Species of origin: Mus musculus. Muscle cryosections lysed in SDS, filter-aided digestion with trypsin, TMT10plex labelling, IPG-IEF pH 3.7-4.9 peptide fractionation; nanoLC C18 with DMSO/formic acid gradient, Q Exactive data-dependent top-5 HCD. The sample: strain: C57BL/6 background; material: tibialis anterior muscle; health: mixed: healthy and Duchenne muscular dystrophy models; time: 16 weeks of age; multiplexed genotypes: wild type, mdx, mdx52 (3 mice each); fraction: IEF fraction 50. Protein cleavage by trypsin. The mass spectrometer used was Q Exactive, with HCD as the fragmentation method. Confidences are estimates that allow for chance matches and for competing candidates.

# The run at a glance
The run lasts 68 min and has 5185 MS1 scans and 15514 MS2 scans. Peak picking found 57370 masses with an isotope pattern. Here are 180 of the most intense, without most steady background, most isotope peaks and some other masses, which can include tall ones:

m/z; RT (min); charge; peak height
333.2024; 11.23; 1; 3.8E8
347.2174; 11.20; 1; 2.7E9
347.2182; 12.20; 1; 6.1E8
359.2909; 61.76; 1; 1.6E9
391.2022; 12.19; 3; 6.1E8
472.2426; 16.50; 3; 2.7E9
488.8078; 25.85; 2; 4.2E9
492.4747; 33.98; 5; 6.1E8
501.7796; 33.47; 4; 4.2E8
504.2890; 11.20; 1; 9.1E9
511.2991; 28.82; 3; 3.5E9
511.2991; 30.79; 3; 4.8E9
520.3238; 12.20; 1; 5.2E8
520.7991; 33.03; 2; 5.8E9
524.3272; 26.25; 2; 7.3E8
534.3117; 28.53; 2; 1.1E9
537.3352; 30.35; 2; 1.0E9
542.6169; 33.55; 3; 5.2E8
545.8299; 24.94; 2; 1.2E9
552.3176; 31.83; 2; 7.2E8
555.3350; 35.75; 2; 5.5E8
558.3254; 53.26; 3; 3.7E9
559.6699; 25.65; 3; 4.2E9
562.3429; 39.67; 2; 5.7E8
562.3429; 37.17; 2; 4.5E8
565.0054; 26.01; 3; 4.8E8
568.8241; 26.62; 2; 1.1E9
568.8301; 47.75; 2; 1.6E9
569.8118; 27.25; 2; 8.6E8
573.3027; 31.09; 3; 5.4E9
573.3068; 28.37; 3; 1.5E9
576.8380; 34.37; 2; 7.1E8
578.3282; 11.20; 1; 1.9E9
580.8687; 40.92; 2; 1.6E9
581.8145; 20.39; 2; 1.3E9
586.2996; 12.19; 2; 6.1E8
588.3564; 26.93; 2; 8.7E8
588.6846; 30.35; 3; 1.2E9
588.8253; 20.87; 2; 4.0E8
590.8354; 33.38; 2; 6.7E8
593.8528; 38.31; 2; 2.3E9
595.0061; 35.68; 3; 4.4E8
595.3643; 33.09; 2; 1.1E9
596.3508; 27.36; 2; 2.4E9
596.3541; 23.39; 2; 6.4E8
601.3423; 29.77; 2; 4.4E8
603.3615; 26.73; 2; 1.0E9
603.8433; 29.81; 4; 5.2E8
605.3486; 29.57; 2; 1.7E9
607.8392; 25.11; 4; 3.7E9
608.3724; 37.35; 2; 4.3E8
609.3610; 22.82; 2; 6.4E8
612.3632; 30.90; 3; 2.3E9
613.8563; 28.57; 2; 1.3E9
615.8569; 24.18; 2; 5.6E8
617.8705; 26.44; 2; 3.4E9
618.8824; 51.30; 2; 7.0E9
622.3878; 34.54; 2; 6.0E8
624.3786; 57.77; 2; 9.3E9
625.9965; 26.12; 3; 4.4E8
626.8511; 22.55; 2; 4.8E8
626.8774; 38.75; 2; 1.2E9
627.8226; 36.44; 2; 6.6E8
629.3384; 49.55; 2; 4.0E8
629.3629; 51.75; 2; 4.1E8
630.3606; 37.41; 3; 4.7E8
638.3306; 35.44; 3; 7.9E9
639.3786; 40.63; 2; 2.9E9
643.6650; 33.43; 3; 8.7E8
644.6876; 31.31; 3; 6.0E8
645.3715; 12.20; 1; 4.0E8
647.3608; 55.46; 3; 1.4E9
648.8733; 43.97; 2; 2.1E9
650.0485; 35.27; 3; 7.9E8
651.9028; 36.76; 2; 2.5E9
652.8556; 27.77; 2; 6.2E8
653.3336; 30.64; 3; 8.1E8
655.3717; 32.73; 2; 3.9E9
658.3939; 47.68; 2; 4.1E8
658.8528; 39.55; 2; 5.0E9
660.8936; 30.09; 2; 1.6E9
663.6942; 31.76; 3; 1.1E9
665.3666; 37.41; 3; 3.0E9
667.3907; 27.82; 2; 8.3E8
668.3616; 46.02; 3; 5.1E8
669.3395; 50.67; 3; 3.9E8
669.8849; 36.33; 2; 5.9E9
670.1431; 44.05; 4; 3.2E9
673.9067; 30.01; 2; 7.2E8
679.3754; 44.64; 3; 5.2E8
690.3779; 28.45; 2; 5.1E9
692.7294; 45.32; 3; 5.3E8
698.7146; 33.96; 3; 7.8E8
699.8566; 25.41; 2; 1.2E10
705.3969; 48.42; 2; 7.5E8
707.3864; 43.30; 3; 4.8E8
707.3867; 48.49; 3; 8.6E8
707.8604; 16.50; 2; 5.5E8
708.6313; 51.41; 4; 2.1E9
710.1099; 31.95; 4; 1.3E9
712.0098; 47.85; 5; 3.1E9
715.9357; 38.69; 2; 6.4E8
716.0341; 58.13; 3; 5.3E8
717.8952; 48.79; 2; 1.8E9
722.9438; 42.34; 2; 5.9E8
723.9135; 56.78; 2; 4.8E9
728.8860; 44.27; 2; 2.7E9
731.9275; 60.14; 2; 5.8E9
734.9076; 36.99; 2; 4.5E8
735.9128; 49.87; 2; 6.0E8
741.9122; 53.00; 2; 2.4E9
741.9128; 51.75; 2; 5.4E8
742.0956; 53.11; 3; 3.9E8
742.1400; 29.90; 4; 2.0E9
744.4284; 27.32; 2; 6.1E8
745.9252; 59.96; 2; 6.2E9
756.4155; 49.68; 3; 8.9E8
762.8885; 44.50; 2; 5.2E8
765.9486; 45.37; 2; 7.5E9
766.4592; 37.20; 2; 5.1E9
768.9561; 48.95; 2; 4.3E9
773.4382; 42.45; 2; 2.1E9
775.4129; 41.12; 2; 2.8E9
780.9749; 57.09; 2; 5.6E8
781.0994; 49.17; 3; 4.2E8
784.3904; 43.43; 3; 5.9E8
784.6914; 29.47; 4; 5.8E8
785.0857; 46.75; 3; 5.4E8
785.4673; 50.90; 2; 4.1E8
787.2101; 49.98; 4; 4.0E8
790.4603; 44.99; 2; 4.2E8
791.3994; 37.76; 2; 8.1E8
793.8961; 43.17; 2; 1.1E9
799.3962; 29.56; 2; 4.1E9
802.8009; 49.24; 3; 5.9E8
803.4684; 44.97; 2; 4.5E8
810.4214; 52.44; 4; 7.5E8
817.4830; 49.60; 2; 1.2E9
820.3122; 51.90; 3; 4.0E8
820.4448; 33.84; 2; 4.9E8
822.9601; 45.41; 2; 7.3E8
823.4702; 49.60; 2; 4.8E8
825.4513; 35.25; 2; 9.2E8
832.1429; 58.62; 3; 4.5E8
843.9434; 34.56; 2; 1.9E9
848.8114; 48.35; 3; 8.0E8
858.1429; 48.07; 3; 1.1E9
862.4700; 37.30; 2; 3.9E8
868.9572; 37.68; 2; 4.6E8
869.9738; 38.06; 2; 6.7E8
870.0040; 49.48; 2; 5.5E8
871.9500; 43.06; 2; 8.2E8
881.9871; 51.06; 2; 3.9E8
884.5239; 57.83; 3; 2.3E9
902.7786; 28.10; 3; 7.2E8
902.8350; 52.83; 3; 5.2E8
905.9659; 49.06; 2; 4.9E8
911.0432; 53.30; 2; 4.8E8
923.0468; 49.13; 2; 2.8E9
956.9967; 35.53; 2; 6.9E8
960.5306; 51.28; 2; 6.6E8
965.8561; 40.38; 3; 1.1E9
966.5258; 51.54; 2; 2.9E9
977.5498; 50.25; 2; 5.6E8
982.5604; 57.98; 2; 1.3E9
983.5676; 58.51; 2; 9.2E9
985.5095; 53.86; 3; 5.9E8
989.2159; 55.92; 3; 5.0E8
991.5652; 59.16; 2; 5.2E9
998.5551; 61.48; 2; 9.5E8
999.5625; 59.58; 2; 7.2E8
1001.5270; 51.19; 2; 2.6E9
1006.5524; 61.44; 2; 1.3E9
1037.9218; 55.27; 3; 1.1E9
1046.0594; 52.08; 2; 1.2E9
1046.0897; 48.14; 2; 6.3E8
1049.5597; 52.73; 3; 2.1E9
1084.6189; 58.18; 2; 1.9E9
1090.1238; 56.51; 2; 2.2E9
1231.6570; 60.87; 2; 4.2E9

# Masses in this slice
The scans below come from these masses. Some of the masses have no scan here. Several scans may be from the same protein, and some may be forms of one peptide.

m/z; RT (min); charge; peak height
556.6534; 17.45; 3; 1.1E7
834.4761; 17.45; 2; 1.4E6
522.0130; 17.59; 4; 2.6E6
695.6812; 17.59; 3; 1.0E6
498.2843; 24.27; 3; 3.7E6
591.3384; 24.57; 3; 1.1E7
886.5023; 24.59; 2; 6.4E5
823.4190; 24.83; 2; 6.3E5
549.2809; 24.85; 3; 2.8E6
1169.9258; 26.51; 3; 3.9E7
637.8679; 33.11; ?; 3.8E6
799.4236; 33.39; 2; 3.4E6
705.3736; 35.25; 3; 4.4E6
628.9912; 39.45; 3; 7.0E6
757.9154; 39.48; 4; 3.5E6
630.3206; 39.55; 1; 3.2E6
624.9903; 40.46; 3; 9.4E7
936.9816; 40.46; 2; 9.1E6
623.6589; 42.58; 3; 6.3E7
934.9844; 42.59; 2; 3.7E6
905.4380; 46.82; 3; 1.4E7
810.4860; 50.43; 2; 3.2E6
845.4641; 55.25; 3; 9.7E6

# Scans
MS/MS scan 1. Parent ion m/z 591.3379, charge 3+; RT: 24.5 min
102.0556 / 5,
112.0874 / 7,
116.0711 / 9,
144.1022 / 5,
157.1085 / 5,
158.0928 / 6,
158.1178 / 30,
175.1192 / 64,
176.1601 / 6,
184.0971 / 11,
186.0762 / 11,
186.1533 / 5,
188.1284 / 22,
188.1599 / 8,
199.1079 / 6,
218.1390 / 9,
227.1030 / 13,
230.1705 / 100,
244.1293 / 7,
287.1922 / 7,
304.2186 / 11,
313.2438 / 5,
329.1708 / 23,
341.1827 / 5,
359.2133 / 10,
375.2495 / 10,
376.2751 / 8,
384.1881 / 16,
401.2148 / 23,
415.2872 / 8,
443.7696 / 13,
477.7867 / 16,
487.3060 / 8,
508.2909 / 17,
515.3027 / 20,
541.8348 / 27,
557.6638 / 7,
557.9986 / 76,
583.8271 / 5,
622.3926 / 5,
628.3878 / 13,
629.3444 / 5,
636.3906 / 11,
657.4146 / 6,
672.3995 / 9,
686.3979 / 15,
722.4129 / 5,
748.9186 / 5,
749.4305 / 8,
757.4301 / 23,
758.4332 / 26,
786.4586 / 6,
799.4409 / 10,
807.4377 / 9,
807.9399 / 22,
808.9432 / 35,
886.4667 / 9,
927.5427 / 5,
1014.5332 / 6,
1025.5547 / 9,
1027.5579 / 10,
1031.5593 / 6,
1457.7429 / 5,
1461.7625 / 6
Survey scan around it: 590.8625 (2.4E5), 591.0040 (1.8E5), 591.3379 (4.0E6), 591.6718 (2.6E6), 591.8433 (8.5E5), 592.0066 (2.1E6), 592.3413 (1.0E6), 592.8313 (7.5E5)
Peptide: [TMT6plex]-GK[Succinyl]LEEQK[TMT6plex]PER
Posterior probability: 90%
From: Translationally-controlled tumor protein (Tpt1, P63028)
Ion assignments: 102.0556 imm E | 112.0874 imm R-NH3 | 157.1085 y1-H2O | 158.0928 y1-NH3 | 175.1192 y1 | 230.1705 cleaved tag | 287.1922 b1 | 384.1881 y3-NH3 | 401.2148 y3 | 443.7696 y5(2+) | 487.3060 a2 | 508.2909 y6(2+) | 515.3027 b2 | 628.3878 b3 | 686.3979 b7(2+) | 757.4301 b4 | 799.4409 b9(2+) | 886.4667 b5 | 1014.5332 b6

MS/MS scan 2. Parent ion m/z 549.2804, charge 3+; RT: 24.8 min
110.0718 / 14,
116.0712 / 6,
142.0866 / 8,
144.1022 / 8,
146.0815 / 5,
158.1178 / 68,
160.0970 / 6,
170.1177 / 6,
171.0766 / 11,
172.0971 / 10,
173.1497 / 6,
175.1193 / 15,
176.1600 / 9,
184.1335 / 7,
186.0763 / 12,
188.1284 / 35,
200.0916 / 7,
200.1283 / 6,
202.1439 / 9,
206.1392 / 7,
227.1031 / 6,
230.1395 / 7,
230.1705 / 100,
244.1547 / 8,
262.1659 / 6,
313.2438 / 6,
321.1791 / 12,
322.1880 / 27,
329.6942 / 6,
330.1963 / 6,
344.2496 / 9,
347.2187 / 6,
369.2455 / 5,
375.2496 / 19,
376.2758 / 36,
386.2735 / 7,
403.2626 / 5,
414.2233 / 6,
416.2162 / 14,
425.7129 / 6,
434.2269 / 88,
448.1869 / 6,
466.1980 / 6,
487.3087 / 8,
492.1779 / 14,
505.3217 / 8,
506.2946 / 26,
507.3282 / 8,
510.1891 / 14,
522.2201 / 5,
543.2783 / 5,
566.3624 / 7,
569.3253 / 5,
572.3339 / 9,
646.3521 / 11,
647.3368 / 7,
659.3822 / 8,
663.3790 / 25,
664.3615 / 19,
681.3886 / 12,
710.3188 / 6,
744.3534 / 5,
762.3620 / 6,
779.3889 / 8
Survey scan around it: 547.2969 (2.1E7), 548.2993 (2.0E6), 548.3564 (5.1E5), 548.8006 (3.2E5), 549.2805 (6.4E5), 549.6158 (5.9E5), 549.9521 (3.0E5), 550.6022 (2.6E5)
Peptide: [TMT6plex]-RYDDPEVQK[TMT6plex] and a calcium ion in place of two protons (+37.947 Da), position not fixed by the fragments
Posterior probability: 90%
From: Stress-70 protein, mitochondrial (Hspa9, P38647)
Ion assignments: 230.1705 cleaved tag | 244.1547 y2-NH3(2+) | 376.2758 y1 | 386.2735 b1 | 425.7129 y5-NH3(2+) | 434.2269 y5(2+) | 487.3087 y2-NH3 | 492.1779 PE[Cation:Ca]VQ internal | 522.2201 b6(2+) | 543.2783 prec-H2O(3+) | 646.3521 b3-H2O | 647.3368 b3-NH3 | 664.3615 b3 | 762.3620 b4-NH3 | 779.3889 b4

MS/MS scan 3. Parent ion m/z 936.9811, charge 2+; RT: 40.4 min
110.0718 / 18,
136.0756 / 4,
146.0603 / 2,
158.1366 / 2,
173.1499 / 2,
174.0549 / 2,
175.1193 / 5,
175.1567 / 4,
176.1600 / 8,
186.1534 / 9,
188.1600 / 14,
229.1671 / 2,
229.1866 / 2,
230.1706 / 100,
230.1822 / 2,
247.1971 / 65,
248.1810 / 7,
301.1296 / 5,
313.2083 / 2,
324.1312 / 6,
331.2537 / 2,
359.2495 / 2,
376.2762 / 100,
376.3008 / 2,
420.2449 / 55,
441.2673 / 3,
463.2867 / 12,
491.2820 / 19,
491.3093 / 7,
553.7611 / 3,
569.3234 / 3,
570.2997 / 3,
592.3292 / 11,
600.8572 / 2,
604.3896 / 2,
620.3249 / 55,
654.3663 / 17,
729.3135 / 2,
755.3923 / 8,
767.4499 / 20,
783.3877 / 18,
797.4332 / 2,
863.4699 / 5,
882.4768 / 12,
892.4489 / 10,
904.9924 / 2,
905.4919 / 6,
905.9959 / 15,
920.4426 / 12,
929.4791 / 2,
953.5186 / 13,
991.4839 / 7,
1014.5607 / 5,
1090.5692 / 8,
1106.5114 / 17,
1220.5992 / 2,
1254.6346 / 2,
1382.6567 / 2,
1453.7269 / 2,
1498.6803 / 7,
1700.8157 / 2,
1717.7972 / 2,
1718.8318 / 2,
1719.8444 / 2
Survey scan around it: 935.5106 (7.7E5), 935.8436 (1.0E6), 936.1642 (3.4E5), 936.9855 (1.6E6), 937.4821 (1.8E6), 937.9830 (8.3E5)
Peptide: [TMT6plex]-W[Trp->Kynurenin]AEYHADIYDK[TMT6plex]
Posterior probability: 90%
From: 14 kDa phosphohistidine phosphatase (Phpt1, Q9DAK9)
Ion assignments: 110.0718 imm H | 136.0756 imm Y | 230.1706 cleaved tag | 301.1296 YH internal | 324.1312 HAD internal | 359.2495 y1-NH3 | 376.2762 y1 | 420.2449 b1 | 463.2867 a2 | 491.2820 b2 | 553.7611 b7(2+) | 592.3292 a3 | 620.3249 b3 | 654.3663 y3 | 755.3923 a4 | 767.4499 y4 | 783.3877 b4 | 882.4768 y5 | 892.4489 a5 | 920.4426 b5 | 953.5186 y6 | 991.4839 b6 | 1090.5692 y7 | 1106.5114 b7 | 1382.6567 b9 | 1453.7269 y10

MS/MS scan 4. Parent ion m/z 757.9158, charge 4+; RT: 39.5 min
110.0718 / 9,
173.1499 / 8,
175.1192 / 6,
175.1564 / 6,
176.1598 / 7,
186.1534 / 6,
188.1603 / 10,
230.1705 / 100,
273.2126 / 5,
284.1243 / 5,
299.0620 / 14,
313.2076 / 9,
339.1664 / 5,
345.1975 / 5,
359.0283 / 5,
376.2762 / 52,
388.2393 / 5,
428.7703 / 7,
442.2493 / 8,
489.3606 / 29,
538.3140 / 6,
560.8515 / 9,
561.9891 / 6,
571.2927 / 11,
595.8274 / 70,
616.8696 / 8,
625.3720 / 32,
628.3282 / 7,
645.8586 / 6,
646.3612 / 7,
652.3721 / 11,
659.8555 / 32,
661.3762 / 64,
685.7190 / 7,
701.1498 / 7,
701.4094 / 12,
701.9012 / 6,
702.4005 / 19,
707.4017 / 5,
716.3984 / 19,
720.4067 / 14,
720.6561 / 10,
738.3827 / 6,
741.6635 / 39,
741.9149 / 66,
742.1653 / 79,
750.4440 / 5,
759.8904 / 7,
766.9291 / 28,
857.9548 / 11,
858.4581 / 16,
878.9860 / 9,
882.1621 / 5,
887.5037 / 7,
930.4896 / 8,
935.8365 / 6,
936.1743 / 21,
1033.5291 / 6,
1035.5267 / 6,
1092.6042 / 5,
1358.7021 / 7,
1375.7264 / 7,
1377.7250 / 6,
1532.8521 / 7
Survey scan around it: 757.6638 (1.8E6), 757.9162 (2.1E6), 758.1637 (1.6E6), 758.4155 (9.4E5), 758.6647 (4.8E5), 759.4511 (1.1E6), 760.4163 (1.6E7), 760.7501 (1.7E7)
Peptide: [TMT6plex]-M[Oxidation]EEFK[TMT6plex]DQLPADEC[Carbamidomethyl]NK[TMT6plex]LK[TMT6plex] via the M+1 peak
Posterior probability: 85%
From: Stress-70 protein, mitochondrial (Hspa9, P38647)
Ion assignments: 230.1705 cleaved tag | 376.2762 y1 | 442.2493 b2-CH4SO | 489.3606 y2 | 560.8515 y5(2+) | 571.2927 b3-CH4SO | 625.3720 y6(2+) | 741.6635 prec-CH4SO(4+) | 741.9149 prec-CH4SO(4+) isotope | 742.1653 prec-CH4SO(4+) 2nd isotope | 766.9291 y9(2+) | 878.9860 y11-NH3(2+) | 887.5037 y11(2+) | 1532.8521 y9

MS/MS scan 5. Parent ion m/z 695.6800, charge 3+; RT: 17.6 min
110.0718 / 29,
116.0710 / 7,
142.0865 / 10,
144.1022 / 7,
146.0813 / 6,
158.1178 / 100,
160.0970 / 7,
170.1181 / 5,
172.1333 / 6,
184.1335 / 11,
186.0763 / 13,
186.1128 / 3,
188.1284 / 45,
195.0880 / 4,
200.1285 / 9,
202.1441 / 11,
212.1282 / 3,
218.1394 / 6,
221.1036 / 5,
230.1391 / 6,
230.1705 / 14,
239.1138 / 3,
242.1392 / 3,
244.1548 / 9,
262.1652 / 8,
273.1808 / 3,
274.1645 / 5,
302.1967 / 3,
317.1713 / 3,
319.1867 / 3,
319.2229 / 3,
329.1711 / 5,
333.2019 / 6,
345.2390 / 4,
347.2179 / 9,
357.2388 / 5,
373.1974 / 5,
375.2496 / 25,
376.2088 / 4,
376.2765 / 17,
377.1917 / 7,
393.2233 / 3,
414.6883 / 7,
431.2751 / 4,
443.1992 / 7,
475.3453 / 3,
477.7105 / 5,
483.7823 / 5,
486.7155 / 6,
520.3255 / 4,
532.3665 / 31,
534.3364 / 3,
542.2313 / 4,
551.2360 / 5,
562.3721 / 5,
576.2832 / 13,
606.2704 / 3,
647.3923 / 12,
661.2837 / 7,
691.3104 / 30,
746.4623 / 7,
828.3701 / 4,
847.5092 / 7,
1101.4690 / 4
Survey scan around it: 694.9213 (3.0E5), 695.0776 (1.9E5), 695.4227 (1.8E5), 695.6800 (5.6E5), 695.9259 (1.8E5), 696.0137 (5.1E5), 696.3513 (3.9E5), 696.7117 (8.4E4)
Peptide: [TMT6plex]-GSSDDHGSEHTVDGVK[TMT6plex]
Posterior probability: 99%
From: Carbonic anhydrase 3 (Ca3, P16015)
Ion assignments: 110.0718 imm H | 230.1705 cleaved tag | 376.2765 y1 | 414.6883 b6(2+) | 443.1992 b7(2+) | 475.3453 y2 | 477.7105 b8-H2O(2+) | 483.7823 y7-H2O(2+) | 486.7155 b8(2+) | 532.3665 y3 | 542.2313 b9-H2O(2+) | 551.2360 b9(2+) | 576.2832 b4 | 647.3923 y4 | 661.2837 b11-H2O(2+) | 691.3104 b5 | 746.4623 y5 | 828.3701 b6 | 847.5092 y6 | 1101.4690 b9

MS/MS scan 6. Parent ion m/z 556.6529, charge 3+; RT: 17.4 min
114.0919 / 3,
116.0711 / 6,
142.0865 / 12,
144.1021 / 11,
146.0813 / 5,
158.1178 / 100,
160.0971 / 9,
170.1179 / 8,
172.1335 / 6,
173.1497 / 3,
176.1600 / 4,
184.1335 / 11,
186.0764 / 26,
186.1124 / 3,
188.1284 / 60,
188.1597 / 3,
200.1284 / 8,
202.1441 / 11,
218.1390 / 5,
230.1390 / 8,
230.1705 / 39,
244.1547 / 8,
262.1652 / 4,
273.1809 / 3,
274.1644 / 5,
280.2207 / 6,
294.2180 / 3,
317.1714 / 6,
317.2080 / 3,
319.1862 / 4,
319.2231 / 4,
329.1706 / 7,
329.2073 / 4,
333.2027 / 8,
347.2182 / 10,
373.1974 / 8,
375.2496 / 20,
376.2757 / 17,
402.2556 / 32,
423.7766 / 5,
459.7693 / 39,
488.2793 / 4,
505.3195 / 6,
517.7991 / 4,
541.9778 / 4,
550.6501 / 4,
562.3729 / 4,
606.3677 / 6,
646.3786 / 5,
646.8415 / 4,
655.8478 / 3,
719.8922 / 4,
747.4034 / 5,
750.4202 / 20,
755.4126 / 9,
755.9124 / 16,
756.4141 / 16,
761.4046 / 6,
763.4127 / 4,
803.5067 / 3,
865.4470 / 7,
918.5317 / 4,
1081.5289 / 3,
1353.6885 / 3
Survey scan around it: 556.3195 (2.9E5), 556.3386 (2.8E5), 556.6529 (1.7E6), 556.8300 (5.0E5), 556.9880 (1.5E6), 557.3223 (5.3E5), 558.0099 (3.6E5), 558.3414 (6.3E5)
Peptide: [TMT6plex]-K[TMT6plex]TDDGSTEK[TMT6plex]
Posterior probability: 99%
From: Scaffold attachment factor B1 (Safb, D3YXK2)
Ion assignments: 230.1705 cleaved tag | 244.1547 y2-H2O(2+) | 294.2180 b1(2+) | 376.2757 y1 | 402.2556 b3(2+) | 459.7693 b4(2+) | 488.2793 b5(2+) | 505.3195 y2 | 550.6501 prec-H2O(3+) | 606.3677 y3 | 646.8415 b8(2+) | 750.4202 y5 | 803.5067 b3 | 865.4470 y6 | 918.5317 b4 | 1081.5289 y8

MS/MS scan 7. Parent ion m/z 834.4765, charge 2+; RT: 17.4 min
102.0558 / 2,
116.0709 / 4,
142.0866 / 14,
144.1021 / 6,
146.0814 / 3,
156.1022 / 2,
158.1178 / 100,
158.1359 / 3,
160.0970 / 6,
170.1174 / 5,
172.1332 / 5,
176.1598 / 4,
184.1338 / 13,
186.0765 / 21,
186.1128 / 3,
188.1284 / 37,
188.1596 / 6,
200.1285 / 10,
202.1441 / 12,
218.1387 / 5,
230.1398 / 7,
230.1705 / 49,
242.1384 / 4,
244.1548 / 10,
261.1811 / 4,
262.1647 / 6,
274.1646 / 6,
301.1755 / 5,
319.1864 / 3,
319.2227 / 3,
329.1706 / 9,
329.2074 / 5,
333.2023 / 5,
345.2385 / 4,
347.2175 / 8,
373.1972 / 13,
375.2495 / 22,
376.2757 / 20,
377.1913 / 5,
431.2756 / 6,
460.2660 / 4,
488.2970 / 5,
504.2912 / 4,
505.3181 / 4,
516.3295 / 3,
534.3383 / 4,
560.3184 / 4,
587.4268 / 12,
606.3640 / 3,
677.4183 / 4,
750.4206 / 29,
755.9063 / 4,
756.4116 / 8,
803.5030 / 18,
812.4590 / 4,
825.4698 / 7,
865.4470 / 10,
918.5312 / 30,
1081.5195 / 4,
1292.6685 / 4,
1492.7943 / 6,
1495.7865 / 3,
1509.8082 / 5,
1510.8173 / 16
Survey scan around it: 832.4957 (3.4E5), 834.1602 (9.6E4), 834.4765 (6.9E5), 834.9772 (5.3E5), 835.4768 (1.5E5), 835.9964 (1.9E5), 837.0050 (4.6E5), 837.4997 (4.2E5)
Same neutral mass as scan 6, at another charge and at about the same time. The peaks in common include scan 6's b3, b4, y1, y2, y3, y5, y6 and y8.
Peptide: [TMT6plex]-K[TMT6plex]TDDGSTEK[TMT6plex]
Posterior probability: 99%
From: Scaffold attachment factor B1 (Safb, D3YXK2)
Ion assignments: 102.0558 imm E | 230.1705 cleaved tag | 376.2757 y1 | 488.2970 y2-NH3 | 505.3181 y2 | 587.4268 b1 | 606.3640 y3 | 750.4206 y5 | 803.5030 b3 | 825.4698 prec-H2O(2+) | 865.4470 y6 | 918.5312 b4 | 1081.5195 y8 | 1292.6685 b8

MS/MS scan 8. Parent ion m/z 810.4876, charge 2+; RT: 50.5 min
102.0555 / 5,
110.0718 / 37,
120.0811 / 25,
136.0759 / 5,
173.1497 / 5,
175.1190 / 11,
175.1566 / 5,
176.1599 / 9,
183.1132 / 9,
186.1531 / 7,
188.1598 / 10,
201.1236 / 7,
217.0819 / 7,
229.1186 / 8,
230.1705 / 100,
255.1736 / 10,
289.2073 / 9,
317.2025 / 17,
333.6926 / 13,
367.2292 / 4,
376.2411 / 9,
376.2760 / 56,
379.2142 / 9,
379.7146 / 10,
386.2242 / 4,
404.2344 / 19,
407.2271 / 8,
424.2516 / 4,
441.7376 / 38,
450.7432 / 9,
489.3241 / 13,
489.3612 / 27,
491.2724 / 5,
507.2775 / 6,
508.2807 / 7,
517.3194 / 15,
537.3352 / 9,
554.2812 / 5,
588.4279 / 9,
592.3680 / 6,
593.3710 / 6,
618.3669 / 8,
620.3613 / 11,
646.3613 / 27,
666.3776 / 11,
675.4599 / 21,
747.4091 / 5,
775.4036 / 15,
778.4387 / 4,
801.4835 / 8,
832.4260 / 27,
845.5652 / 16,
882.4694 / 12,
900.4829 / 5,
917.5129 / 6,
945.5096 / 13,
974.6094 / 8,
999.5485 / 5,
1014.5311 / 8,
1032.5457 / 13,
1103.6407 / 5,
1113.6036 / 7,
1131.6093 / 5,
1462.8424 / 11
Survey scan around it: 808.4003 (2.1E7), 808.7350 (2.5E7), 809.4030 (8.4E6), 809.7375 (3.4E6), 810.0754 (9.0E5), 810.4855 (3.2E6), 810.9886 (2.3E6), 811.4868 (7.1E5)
Peptide: [TMT6plex]-SSLEEGISVLK[TMT6plex]
Posterior probability: 99%
From: 5-taurinomethyluridine-[tRNA] synthase subunit MTO1, mitochondrial (Mto1, Q923Z3)
Ion assignments: 102.0555 imm E | 183.1132 SL-H2O internal | 201.1236 SL internal | 230.1705 cleaved tag | 289.2073 a1 | 317.2025 b1 | 376.2411 a2 | 376.2760 y1 | 386.2242 b2-H2O | 404.2344 b2 | 489.3241 a3 | 489.3612 y2 | 517.3194 b3 | 588.4279 y3 | 618.3669 a4 | 646.3613 b4 | 675.4599 y4 | 747.4091 a5 | 775.4036 b5 | 801.4835 prec-H2O(2+) | 832.4260 b6 | 845.5652 y6 | 917.5129 a7 | 945.5096 b7 | 974.6094 y7 | 1014.5311 b8-H2O | 1032.5457 b8 | 1113.6036 b9-H2O | 1131.6093 b9

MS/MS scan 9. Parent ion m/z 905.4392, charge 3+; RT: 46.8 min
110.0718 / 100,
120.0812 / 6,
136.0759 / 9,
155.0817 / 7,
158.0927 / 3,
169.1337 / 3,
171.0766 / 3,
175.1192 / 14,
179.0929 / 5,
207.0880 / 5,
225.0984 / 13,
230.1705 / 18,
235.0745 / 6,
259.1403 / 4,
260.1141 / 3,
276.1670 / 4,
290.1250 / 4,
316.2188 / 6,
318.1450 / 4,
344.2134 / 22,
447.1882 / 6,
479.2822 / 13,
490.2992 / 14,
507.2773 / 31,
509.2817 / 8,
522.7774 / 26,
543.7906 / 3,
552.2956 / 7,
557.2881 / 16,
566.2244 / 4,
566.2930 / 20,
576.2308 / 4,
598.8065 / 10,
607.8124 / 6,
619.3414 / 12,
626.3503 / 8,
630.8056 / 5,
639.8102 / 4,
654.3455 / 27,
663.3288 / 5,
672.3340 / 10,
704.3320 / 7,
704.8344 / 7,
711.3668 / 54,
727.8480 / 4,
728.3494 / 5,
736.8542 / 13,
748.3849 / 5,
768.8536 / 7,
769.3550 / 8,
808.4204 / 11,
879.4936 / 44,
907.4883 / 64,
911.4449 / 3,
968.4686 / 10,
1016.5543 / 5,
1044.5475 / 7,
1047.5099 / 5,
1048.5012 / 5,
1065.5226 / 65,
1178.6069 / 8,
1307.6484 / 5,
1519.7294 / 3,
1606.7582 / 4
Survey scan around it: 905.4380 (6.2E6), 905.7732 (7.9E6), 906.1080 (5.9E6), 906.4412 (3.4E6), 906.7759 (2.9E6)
Peptide: [TMT6plex]-NYFGPVHSM[Oxidation]EELPGYEETLTR
Posterior probability: 99%
From: E3 ubiquitin-protein ligase RNF123 (Rnf123, Q5XPI3)
Ion assignments: 110.0718 imm H | 120.0812 imm F | 136.0759 imm Y | 155.0817 GP internal | 158.0927 y1-NH3 | 175.1192 y1 | 207.0880 HS-H2O internal | 225.0984 HS internal | 230.1705 cleaved tag | 235.0745 SM[Oxidation] internal | 259.1403 y2-NH3 | 276.1670 y2 | 316.2188 a1 | 318.1450 PGY internal | 344.2134 b1 | 447.1882 PGYE internal | 479.2822 a2 | 490.2992 y4 | 507.2773 b2 | 522.7774 b7(2+) | 557.2881 b8-H2O(2+) | 566.2930 b8(2+) | 576.2308 PGYEE internal | 619.3414 y5 | 626.3503 a3 | 630.8056 b9-H2O(2+) | 639.8102 b9(2+) | 654.3455 b3 | 704.3320 b10(2+) | 704.8344 b10(2+) isotope | 711.3668 b4 | 748.3849 y6 | 768.8536 b11(2+) | 769.3550 b11(2+) isotope | 808.4204 b5 | 879.4936 a6 | 907.4883 b6 | 911.4449 y7 | 968.4686 y8 | 1016.5543 a7 | 1044.5475 b7 | 1047.5099 y9-H2O | 1065.5226 y9 | 1178.6069 y10 | 1307.6484 y11 | 1519.7294 y13-CH4SO | 1606.7582 y14-CH4SO

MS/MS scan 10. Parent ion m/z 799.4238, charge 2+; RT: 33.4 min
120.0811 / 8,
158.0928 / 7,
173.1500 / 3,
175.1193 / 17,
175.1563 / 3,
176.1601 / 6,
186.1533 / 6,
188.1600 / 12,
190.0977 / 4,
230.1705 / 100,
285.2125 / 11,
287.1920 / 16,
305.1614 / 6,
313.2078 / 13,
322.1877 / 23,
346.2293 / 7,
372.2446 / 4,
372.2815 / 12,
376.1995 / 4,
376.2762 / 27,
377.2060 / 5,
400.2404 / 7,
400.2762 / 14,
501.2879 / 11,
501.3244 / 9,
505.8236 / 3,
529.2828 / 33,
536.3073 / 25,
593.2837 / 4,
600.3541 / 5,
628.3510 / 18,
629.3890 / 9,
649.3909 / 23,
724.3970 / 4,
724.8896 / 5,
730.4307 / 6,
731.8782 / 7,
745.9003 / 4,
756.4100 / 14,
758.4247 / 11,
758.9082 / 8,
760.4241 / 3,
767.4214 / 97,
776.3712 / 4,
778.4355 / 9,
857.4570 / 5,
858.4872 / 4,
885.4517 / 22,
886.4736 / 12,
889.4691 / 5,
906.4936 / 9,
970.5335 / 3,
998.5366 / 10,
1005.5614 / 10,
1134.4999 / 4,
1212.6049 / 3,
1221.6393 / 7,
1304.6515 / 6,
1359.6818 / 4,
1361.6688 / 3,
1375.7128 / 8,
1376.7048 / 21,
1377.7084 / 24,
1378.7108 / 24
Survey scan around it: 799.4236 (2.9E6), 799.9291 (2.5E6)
Peptide: [TMT6plex]-M[Oxidation]SEVQELC[Carbamidomethyl]K[TMT6plex]
Posterior probability: 99%
From: Troponin I, fast skeletal muscle (Tnni2, P13412)
Ion assignments: 230.1705 cleaved tag | 376.2762 y1 | 377.2060 b1 | 400.2404 b2-CH4SO | 529.2828 b3-CH4SO | 536.3073 y2 | 593.2837 b3 | 628.3510 b4-CH4SO | 649.3909 y3 | 756.4100 b5-CH4SO | 760.4241 y4-H2O | 767.4214 prec-CH4SO(2+) | 778.4355 y4 | 885.4517 b6-CH4SO | 889.4691 y5-NH3 | 906.4936 y5 | 998.5366 b7-CH4SO | 1005.5614 y6 | 1221.6393 y8

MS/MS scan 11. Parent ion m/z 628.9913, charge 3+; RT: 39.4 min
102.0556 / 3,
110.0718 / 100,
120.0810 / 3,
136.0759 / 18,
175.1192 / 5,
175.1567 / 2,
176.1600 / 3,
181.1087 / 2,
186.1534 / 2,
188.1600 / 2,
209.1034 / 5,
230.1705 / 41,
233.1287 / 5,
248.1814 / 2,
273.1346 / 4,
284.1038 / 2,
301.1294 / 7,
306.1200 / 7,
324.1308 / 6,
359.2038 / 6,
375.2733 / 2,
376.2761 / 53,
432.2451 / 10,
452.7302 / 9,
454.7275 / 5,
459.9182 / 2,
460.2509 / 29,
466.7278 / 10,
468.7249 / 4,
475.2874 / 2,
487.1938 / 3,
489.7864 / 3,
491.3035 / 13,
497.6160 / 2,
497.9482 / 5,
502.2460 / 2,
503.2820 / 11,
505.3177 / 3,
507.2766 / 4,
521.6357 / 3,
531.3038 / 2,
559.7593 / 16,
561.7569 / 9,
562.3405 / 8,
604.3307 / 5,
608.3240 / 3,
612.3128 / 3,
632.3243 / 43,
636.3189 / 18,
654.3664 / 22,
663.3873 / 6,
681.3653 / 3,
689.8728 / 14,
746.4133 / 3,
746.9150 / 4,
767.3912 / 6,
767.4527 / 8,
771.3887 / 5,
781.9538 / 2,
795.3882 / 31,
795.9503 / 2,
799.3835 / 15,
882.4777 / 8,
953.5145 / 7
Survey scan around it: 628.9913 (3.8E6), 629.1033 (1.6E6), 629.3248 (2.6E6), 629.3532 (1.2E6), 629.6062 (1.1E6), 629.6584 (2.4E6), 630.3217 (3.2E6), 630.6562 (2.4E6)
Compared with scan 3, this peptide measures about 12.00 Da heavier. The peaks in common include that scan's y1, y3, y4, y5 and y6. Shifted by that mass, divided by the ion's charge: that scan's b1 to 432.2451, b2 to 503.2820, b3 to 632.3243, b4 to 795.3882, b7(2+) to 559.7593.
Peptide: [TMT6plex]-W[Oxidation]AEYHADIYDK[TMT6plex]
Posterior probability: 90%
From: 14 kDa phosphohistidine phosphatase (Phpt1, Q9DAK9)
Ion assignments: 102.0556 imm E | 110.0718 imm H | 136.0759 imm Y | 181.1087 HA-CO internal | 209.1034 HA internal | 230.1705 cleaved tag | 273.1346 YH-CO internal | 301.1294 YH internal | 324.1308 HAD internal | 376.2761 y1 | 432.2451 b1 | 466.7278 b5(2+) | 475.2874 a2 | 487.1938 YHAD internal | 491.3035 y2 | 502.2460 b6(2+) | 503.2820 b2 | 559.7593 b7(2+) | 604.3307 a3 | 632.3243 b3 | 654.3664 y3 | 767.3912 a4 | 767.4527 y4 | 795.3882 b4 | 882.4777 y5 | 953.5145 y6

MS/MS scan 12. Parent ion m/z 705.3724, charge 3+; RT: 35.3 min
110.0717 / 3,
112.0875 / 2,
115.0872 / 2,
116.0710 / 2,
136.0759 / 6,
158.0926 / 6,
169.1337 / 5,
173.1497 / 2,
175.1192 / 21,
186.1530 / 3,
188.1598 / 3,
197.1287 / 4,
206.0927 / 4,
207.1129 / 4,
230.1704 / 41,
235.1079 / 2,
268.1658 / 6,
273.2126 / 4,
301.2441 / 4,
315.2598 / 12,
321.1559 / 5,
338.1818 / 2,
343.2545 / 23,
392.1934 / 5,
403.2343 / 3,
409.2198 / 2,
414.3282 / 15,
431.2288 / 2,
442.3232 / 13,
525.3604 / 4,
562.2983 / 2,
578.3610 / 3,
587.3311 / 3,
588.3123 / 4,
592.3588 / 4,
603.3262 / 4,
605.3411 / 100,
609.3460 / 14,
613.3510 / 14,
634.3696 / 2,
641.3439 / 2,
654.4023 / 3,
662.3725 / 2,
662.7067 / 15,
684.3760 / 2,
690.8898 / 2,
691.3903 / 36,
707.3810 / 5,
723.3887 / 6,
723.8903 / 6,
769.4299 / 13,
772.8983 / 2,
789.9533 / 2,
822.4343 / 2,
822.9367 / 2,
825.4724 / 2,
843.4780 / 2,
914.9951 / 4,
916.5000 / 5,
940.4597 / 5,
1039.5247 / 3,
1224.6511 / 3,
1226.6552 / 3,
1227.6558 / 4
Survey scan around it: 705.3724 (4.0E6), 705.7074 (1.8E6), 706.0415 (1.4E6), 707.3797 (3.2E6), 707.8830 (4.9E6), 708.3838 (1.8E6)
Peptide: [TMT6plex]-LVM[Oxidation]EDGK[TMT6plex]M[Oxidation]DPVAYR
Posterior probability: 99%
From: Glutamine--tRNA ligase (Qars1, Q8BML9)
Ion assignments: 112.0875 imm R-NH3 | 136.0759 imm Y | 158.0926 y1-NH3 | 169.1337 PV-CO internal | 175.1192 y1 | 197.1287 PV internal | 207.1129 AY-CO internal | 230.1704 cleaved tag | 235.1079 AY internal | 268.1658 PVA internal | 315.2598 a1 | 321.1559 y2-NH3 | 338.1818 y2 | 343.2545 b1 | 392.1934 y3-NH3 | 409.2198 y3 | 414.3282 a2 | 431.2288 PVAY internal | 442.3232 b2 | 525.3604 b3-CH4SO | 588.3123 y5-NH3 | 605.3411 y5 | 609.3460 y9-CH4SO(2+) | 641.3439 y9(2+) | 654.4023 b4-CH4SO | 769.4299 b5-CH4SO | 1224.6511 y8

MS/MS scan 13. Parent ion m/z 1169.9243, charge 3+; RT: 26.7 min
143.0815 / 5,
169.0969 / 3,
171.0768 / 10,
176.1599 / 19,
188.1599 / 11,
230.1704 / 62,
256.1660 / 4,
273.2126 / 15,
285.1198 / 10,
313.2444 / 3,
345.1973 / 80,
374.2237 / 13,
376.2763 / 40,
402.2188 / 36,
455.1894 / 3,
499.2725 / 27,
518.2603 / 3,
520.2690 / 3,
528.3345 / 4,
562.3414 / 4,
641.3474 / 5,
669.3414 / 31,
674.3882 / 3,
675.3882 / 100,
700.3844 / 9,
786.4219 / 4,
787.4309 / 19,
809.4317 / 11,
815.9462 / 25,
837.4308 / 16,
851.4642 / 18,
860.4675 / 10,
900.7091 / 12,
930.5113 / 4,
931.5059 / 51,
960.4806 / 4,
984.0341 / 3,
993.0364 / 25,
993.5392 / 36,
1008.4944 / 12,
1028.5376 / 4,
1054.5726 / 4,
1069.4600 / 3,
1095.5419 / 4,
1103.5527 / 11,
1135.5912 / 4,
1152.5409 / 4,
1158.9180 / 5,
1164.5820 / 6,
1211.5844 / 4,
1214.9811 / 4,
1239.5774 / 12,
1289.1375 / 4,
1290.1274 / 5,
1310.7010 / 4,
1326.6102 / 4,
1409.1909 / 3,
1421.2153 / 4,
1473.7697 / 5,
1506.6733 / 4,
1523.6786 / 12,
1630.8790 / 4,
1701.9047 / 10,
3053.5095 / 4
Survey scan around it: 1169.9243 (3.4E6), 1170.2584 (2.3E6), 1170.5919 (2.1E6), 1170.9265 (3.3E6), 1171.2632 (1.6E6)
Peptide: [TMT6plex]-DGPP[Oxidation]GPAGNSGSP[Oxidation]GNP[Oxidation]GIAGP[Oxidation]K[TMT6plex]GDAGQP[Oxidation]GEK[TMT6plex]
Posterior probability: 75%
From: Collagen alpha-1(III) chain (Col3a1, P08121), if the peptide is right
Ion assignments: 143.0815 P[Oxidation]G-CO internal | 169.0969 PA internal | 171.0768 P[Oxidation]G internal | 230.1704 cleaved tag | 285.1198 P[Oxidation]GN internal | 345.1973 b1 | 374.2237 a2 | 376.2763 y1 | 402.2188 b2 | 455.1894 P[Oxidation]GNP[Oxidation]G internal | 499.2725 b3 | 528.3345 GP[Oxidation]K[TMT6plex] internal | 562.3414 y3 | 641.3474 a5 | 669.3414 b5 | 675.3882 y4 | 786.4219 y5-NH3 | 787.4309 y11(2+) | 809.4317 a7 | 815.9462 y12(2+) | 837.4308 b7 | 851.4642 y13(2+) | 860.4675 y6 | 931.5059 y7 | 984.0341 y16-H2O(2+) | 993.0364 y16(2+) | 993.5392 y16(2+) isotope | 1008.4944 b9 | 1103.5527 y9 | 1152.5409 b11 | 1211.5844 a12 | 1239.5774 b12 | 1289.1375 b24(2+) | 1506.6733 b15-NH3 | 1523.6786 b15 | 1630.8790 y12 | 1701.9047 y13

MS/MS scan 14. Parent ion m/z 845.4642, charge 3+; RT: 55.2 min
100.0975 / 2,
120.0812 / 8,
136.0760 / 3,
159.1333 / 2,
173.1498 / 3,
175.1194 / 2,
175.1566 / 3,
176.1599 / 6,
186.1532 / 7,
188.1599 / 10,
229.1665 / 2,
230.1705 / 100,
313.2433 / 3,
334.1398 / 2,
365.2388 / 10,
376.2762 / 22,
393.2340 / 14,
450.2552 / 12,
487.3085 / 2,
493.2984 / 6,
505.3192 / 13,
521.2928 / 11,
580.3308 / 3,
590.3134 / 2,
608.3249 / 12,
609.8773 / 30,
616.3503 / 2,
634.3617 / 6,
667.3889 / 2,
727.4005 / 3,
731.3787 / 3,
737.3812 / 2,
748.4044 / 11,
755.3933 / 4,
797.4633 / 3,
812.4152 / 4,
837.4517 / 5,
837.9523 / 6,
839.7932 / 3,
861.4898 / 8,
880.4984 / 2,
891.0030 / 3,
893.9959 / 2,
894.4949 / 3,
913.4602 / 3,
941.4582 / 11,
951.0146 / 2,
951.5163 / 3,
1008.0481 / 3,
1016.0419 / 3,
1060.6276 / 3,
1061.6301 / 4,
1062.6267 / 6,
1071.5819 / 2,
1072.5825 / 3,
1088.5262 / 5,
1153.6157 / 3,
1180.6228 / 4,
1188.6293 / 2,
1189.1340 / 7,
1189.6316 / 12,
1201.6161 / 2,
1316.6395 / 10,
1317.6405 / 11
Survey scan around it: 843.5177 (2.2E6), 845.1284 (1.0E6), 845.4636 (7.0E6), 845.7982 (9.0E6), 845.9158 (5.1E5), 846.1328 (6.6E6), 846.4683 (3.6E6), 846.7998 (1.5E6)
Peptide: [TMT6plex]-YGASFGEFIDK[TMT6plex]LNEEK[TMT6plex]
Posterior probability: 99%
From: ATP synthase peripheral stalk subunit b, mitochondrial (Atp5pb, Q9CQQ7)
Ion assignments: 120.0812 imm F | 136.0760 imm Y | 230.1705 cleaved tag | 334.1398 FGE internal | 365.2388 a1 | 376.2762 y1 | 393.2340 b1 | 450.2552 b2 | 487.3085 y2-H2O | 493.2984 a3 | 505.3192 y2 | 521.2928 b3 | 580.3308 a4 | 590.3134 b4-H2O | 608.3249 b4 | 609.8773 y6(2+) | 616.3503 y3-H2O | 634.3617 y3 | 667.3889 y7(2+) | 727.4005 a5 | 731.3787 y4-NH3 | 737.3812 b5-H2O | 748.4044 y4 | 755.3933 b5 | 797.4633 y9(2+) | 812.4152 b6 | 837.4517 b11(2+) | 837.9523 b11(2+) isotope | 839.7932 prec-NH3(3+) | 861.4898 y5 | 893.9959 b12(2+) | 894.4949 b12(2+) isotope | 913.4602 a7 | 941.4582 b7 | 951.0146 b13(2+) | 951.5163 b13(2+) isotope | 1071.5819 y15(2+) | 1088.5262 b8 | 1201.6161 b9 | 1316.6395 b10 | 1317.6405 b10 isotope

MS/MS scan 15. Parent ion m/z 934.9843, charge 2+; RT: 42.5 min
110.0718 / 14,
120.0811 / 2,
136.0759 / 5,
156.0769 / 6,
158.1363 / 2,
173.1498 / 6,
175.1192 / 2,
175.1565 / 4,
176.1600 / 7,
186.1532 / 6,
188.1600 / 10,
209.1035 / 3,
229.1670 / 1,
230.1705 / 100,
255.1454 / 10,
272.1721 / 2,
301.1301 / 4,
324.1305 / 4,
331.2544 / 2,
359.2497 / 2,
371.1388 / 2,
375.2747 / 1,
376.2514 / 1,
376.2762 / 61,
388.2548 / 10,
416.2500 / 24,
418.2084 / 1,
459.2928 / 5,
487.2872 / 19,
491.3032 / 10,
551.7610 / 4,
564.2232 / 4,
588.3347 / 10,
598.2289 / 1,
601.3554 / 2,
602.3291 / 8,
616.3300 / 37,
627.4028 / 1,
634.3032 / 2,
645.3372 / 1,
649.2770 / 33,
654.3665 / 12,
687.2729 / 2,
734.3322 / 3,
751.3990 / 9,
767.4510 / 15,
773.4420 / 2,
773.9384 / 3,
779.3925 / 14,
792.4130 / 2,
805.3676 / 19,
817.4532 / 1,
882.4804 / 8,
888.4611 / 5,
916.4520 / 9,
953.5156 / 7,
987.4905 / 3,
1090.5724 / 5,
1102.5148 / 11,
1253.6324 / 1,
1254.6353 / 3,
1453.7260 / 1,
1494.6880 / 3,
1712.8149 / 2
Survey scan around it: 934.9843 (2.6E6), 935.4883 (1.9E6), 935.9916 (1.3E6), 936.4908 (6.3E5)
Relative to scan 3, this peptide measures about 3.99 Da lighter. The peaks in common include that scan's y1, y3, y4, y5, y6, y7 and y10. Moved by the same mass: scan 3's b1 to 416.2500, b2 to 487.2872, b3 to 616.3300, b4 to 779.3925, b5 to 916.4520.
Peptide: [TMT6plex]-WAEYHADIYDK[TMT6plex]
Posterior probability: 99%
From: 14 kDa phosphohistidine phosphatase (Phpt1, Q9DAK9)
Ion assignments: 110.0718 imm H | 136.0759 imm Y | 209.1035 HA internal | 230.1705 cleaved tag | 301.1301 YH internal | 324.1305 HAD internal | 359.2497 y1-NH3 | 376.2762 y1 | 388.2548 a1 | 416.2500 b1 | 459.2928 a2 | 487.2872 b2 | 491.3032 y2 | 551.7610 b7(2+) | 588.3347 a3 | 616.3300 b3 | 654.3665 y3 | 751.3990 a4 | 767.4510 y4 | 779.3925 b4 | 882.4804 y5 | 888.4611 a5 | 916.4520 b5 | 953.5156 y6 | 987.4905 b6 | 1090.5724 y7 | 1102.5148 b7 | 1253.6324 y8 | 1453.7260 y10

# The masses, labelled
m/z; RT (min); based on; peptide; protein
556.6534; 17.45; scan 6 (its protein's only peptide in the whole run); [TMT6plex]-K[TMT6plex]TDDGSTEK[TMT6plex]; Safb (rests on one peptide)
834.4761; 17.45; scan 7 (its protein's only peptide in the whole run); [TMT6plex]-K[TMT6plex]TDDGSTEK[TMT6plex]; Safb (rests on one peptide)
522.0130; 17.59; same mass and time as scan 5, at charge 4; [TMT6plex]-GSSDDHGSEHTVDGVK[TMT6plex]; Ca3
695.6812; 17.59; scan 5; [TMT6plex]-GSSDDHGSEHTVDGVK[TMT6plex]; Ca3
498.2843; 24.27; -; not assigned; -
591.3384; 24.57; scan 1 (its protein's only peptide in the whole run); [TMT6plex]-GK[Succinyl]LEEQK[TMT6plex]PER; Tpt1 (rests on one peptide)
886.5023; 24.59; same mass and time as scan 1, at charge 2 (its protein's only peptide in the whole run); [TMT6plex]-GK[Succinyl]LEEQK[TMT6plex]PER; Tpt1 (rests on one peptide)
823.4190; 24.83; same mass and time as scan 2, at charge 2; [TMT6plex]-RYDDPEVQK[TMT6plex] with a calcium ion in place of two protons (+37.947 Da); the site is not settled; Hspa9
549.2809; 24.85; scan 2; [TMT6plex]-RYDDPEVQK[TMT6plex] with a calcium ion in place of two protons (+37.947 Da) (unlocalised); Hspa9
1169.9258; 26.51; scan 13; [TMT6plex]-DGPP[Oxidation]GPAGNSGSP[Oxidation]GNP[Oxidation]GIAGP[Oxidation]K[TMT6plex]GDAGQP[Oxidation]GEK[TMT6plex] (uncertain); Col3a1, if the peptide is right
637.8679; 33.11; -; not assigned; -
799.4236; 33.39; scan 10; [TMT6plex]-M[Oxidation]SEVQELC[Carbamidomethyl]K[TMT6plex]; Tnni2
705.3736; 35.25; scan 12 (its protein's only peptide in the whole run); [TMT6plex]-LVM[Oxidation]EDGK[TMT6plex]M[Oxidation]DPVAYR; Qars1 (rests on one peptide)
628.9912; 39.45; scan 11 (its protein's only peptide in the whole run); [TMT6plex]-W[Oxidation]AEYHADIYDK[TMT6plex]; Phpt1 (rests on one peptide)
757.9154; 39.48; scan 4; [TMT6plex]-M[Oxidation]EEFK[TMT6plex]DQLPADEC[Carbamidomethyl]NK[TMT6plex]LK[TMT6plex] via the M+1 peak; Hspa9
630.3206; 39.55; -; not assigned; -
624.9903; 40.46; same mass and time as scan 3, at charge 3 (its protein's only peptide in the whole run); [TMT6plex]-W[Trp->Kynurenin]AEYHADIYDK[TMT6plex]; Phpt1 (rests on one peptide)
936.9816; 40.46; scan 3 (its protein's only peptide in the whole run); [TMT6plex]-W[Trp->Kynurenin]AEYHADIYDK[TMT6plex]; Phpt1 (rests on one peptide)
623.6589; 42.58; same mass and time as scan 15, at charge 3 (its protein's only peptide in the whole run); [TMT6plex]-WAEYHADIYDK[TMT6plex]; Phpt1 (rests on one peptide)
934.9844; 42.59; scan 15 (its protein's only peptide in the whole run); [TMT6plex]-WAEYHADIYDK[TMT6plex]; Phpt1 (rests on one peptide)
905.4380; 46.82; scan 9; [TMT6plex]-NYFGPVHSM[Oxidation]EELPGYEETLTR; Rnf123
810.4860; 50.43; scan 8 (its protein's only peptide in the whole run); [TMT6plex]-SSLEEGISVLK[TMT6plex]; Mto1 (rests on one peptide)
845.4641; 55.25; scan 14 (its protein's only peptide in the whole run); [TMT6plex]-YGASFGEFIDK[TMT6plex]LNEEK[TMT6plex]; Atp5pb (rests on one peptide)

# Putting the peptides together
- Scans 2 and 4: 2 peptides of Stress-70 protein, mitochondrial (Hspa9, P38647). These scans cover residues 127-135 and 596-612 of its 679 residues.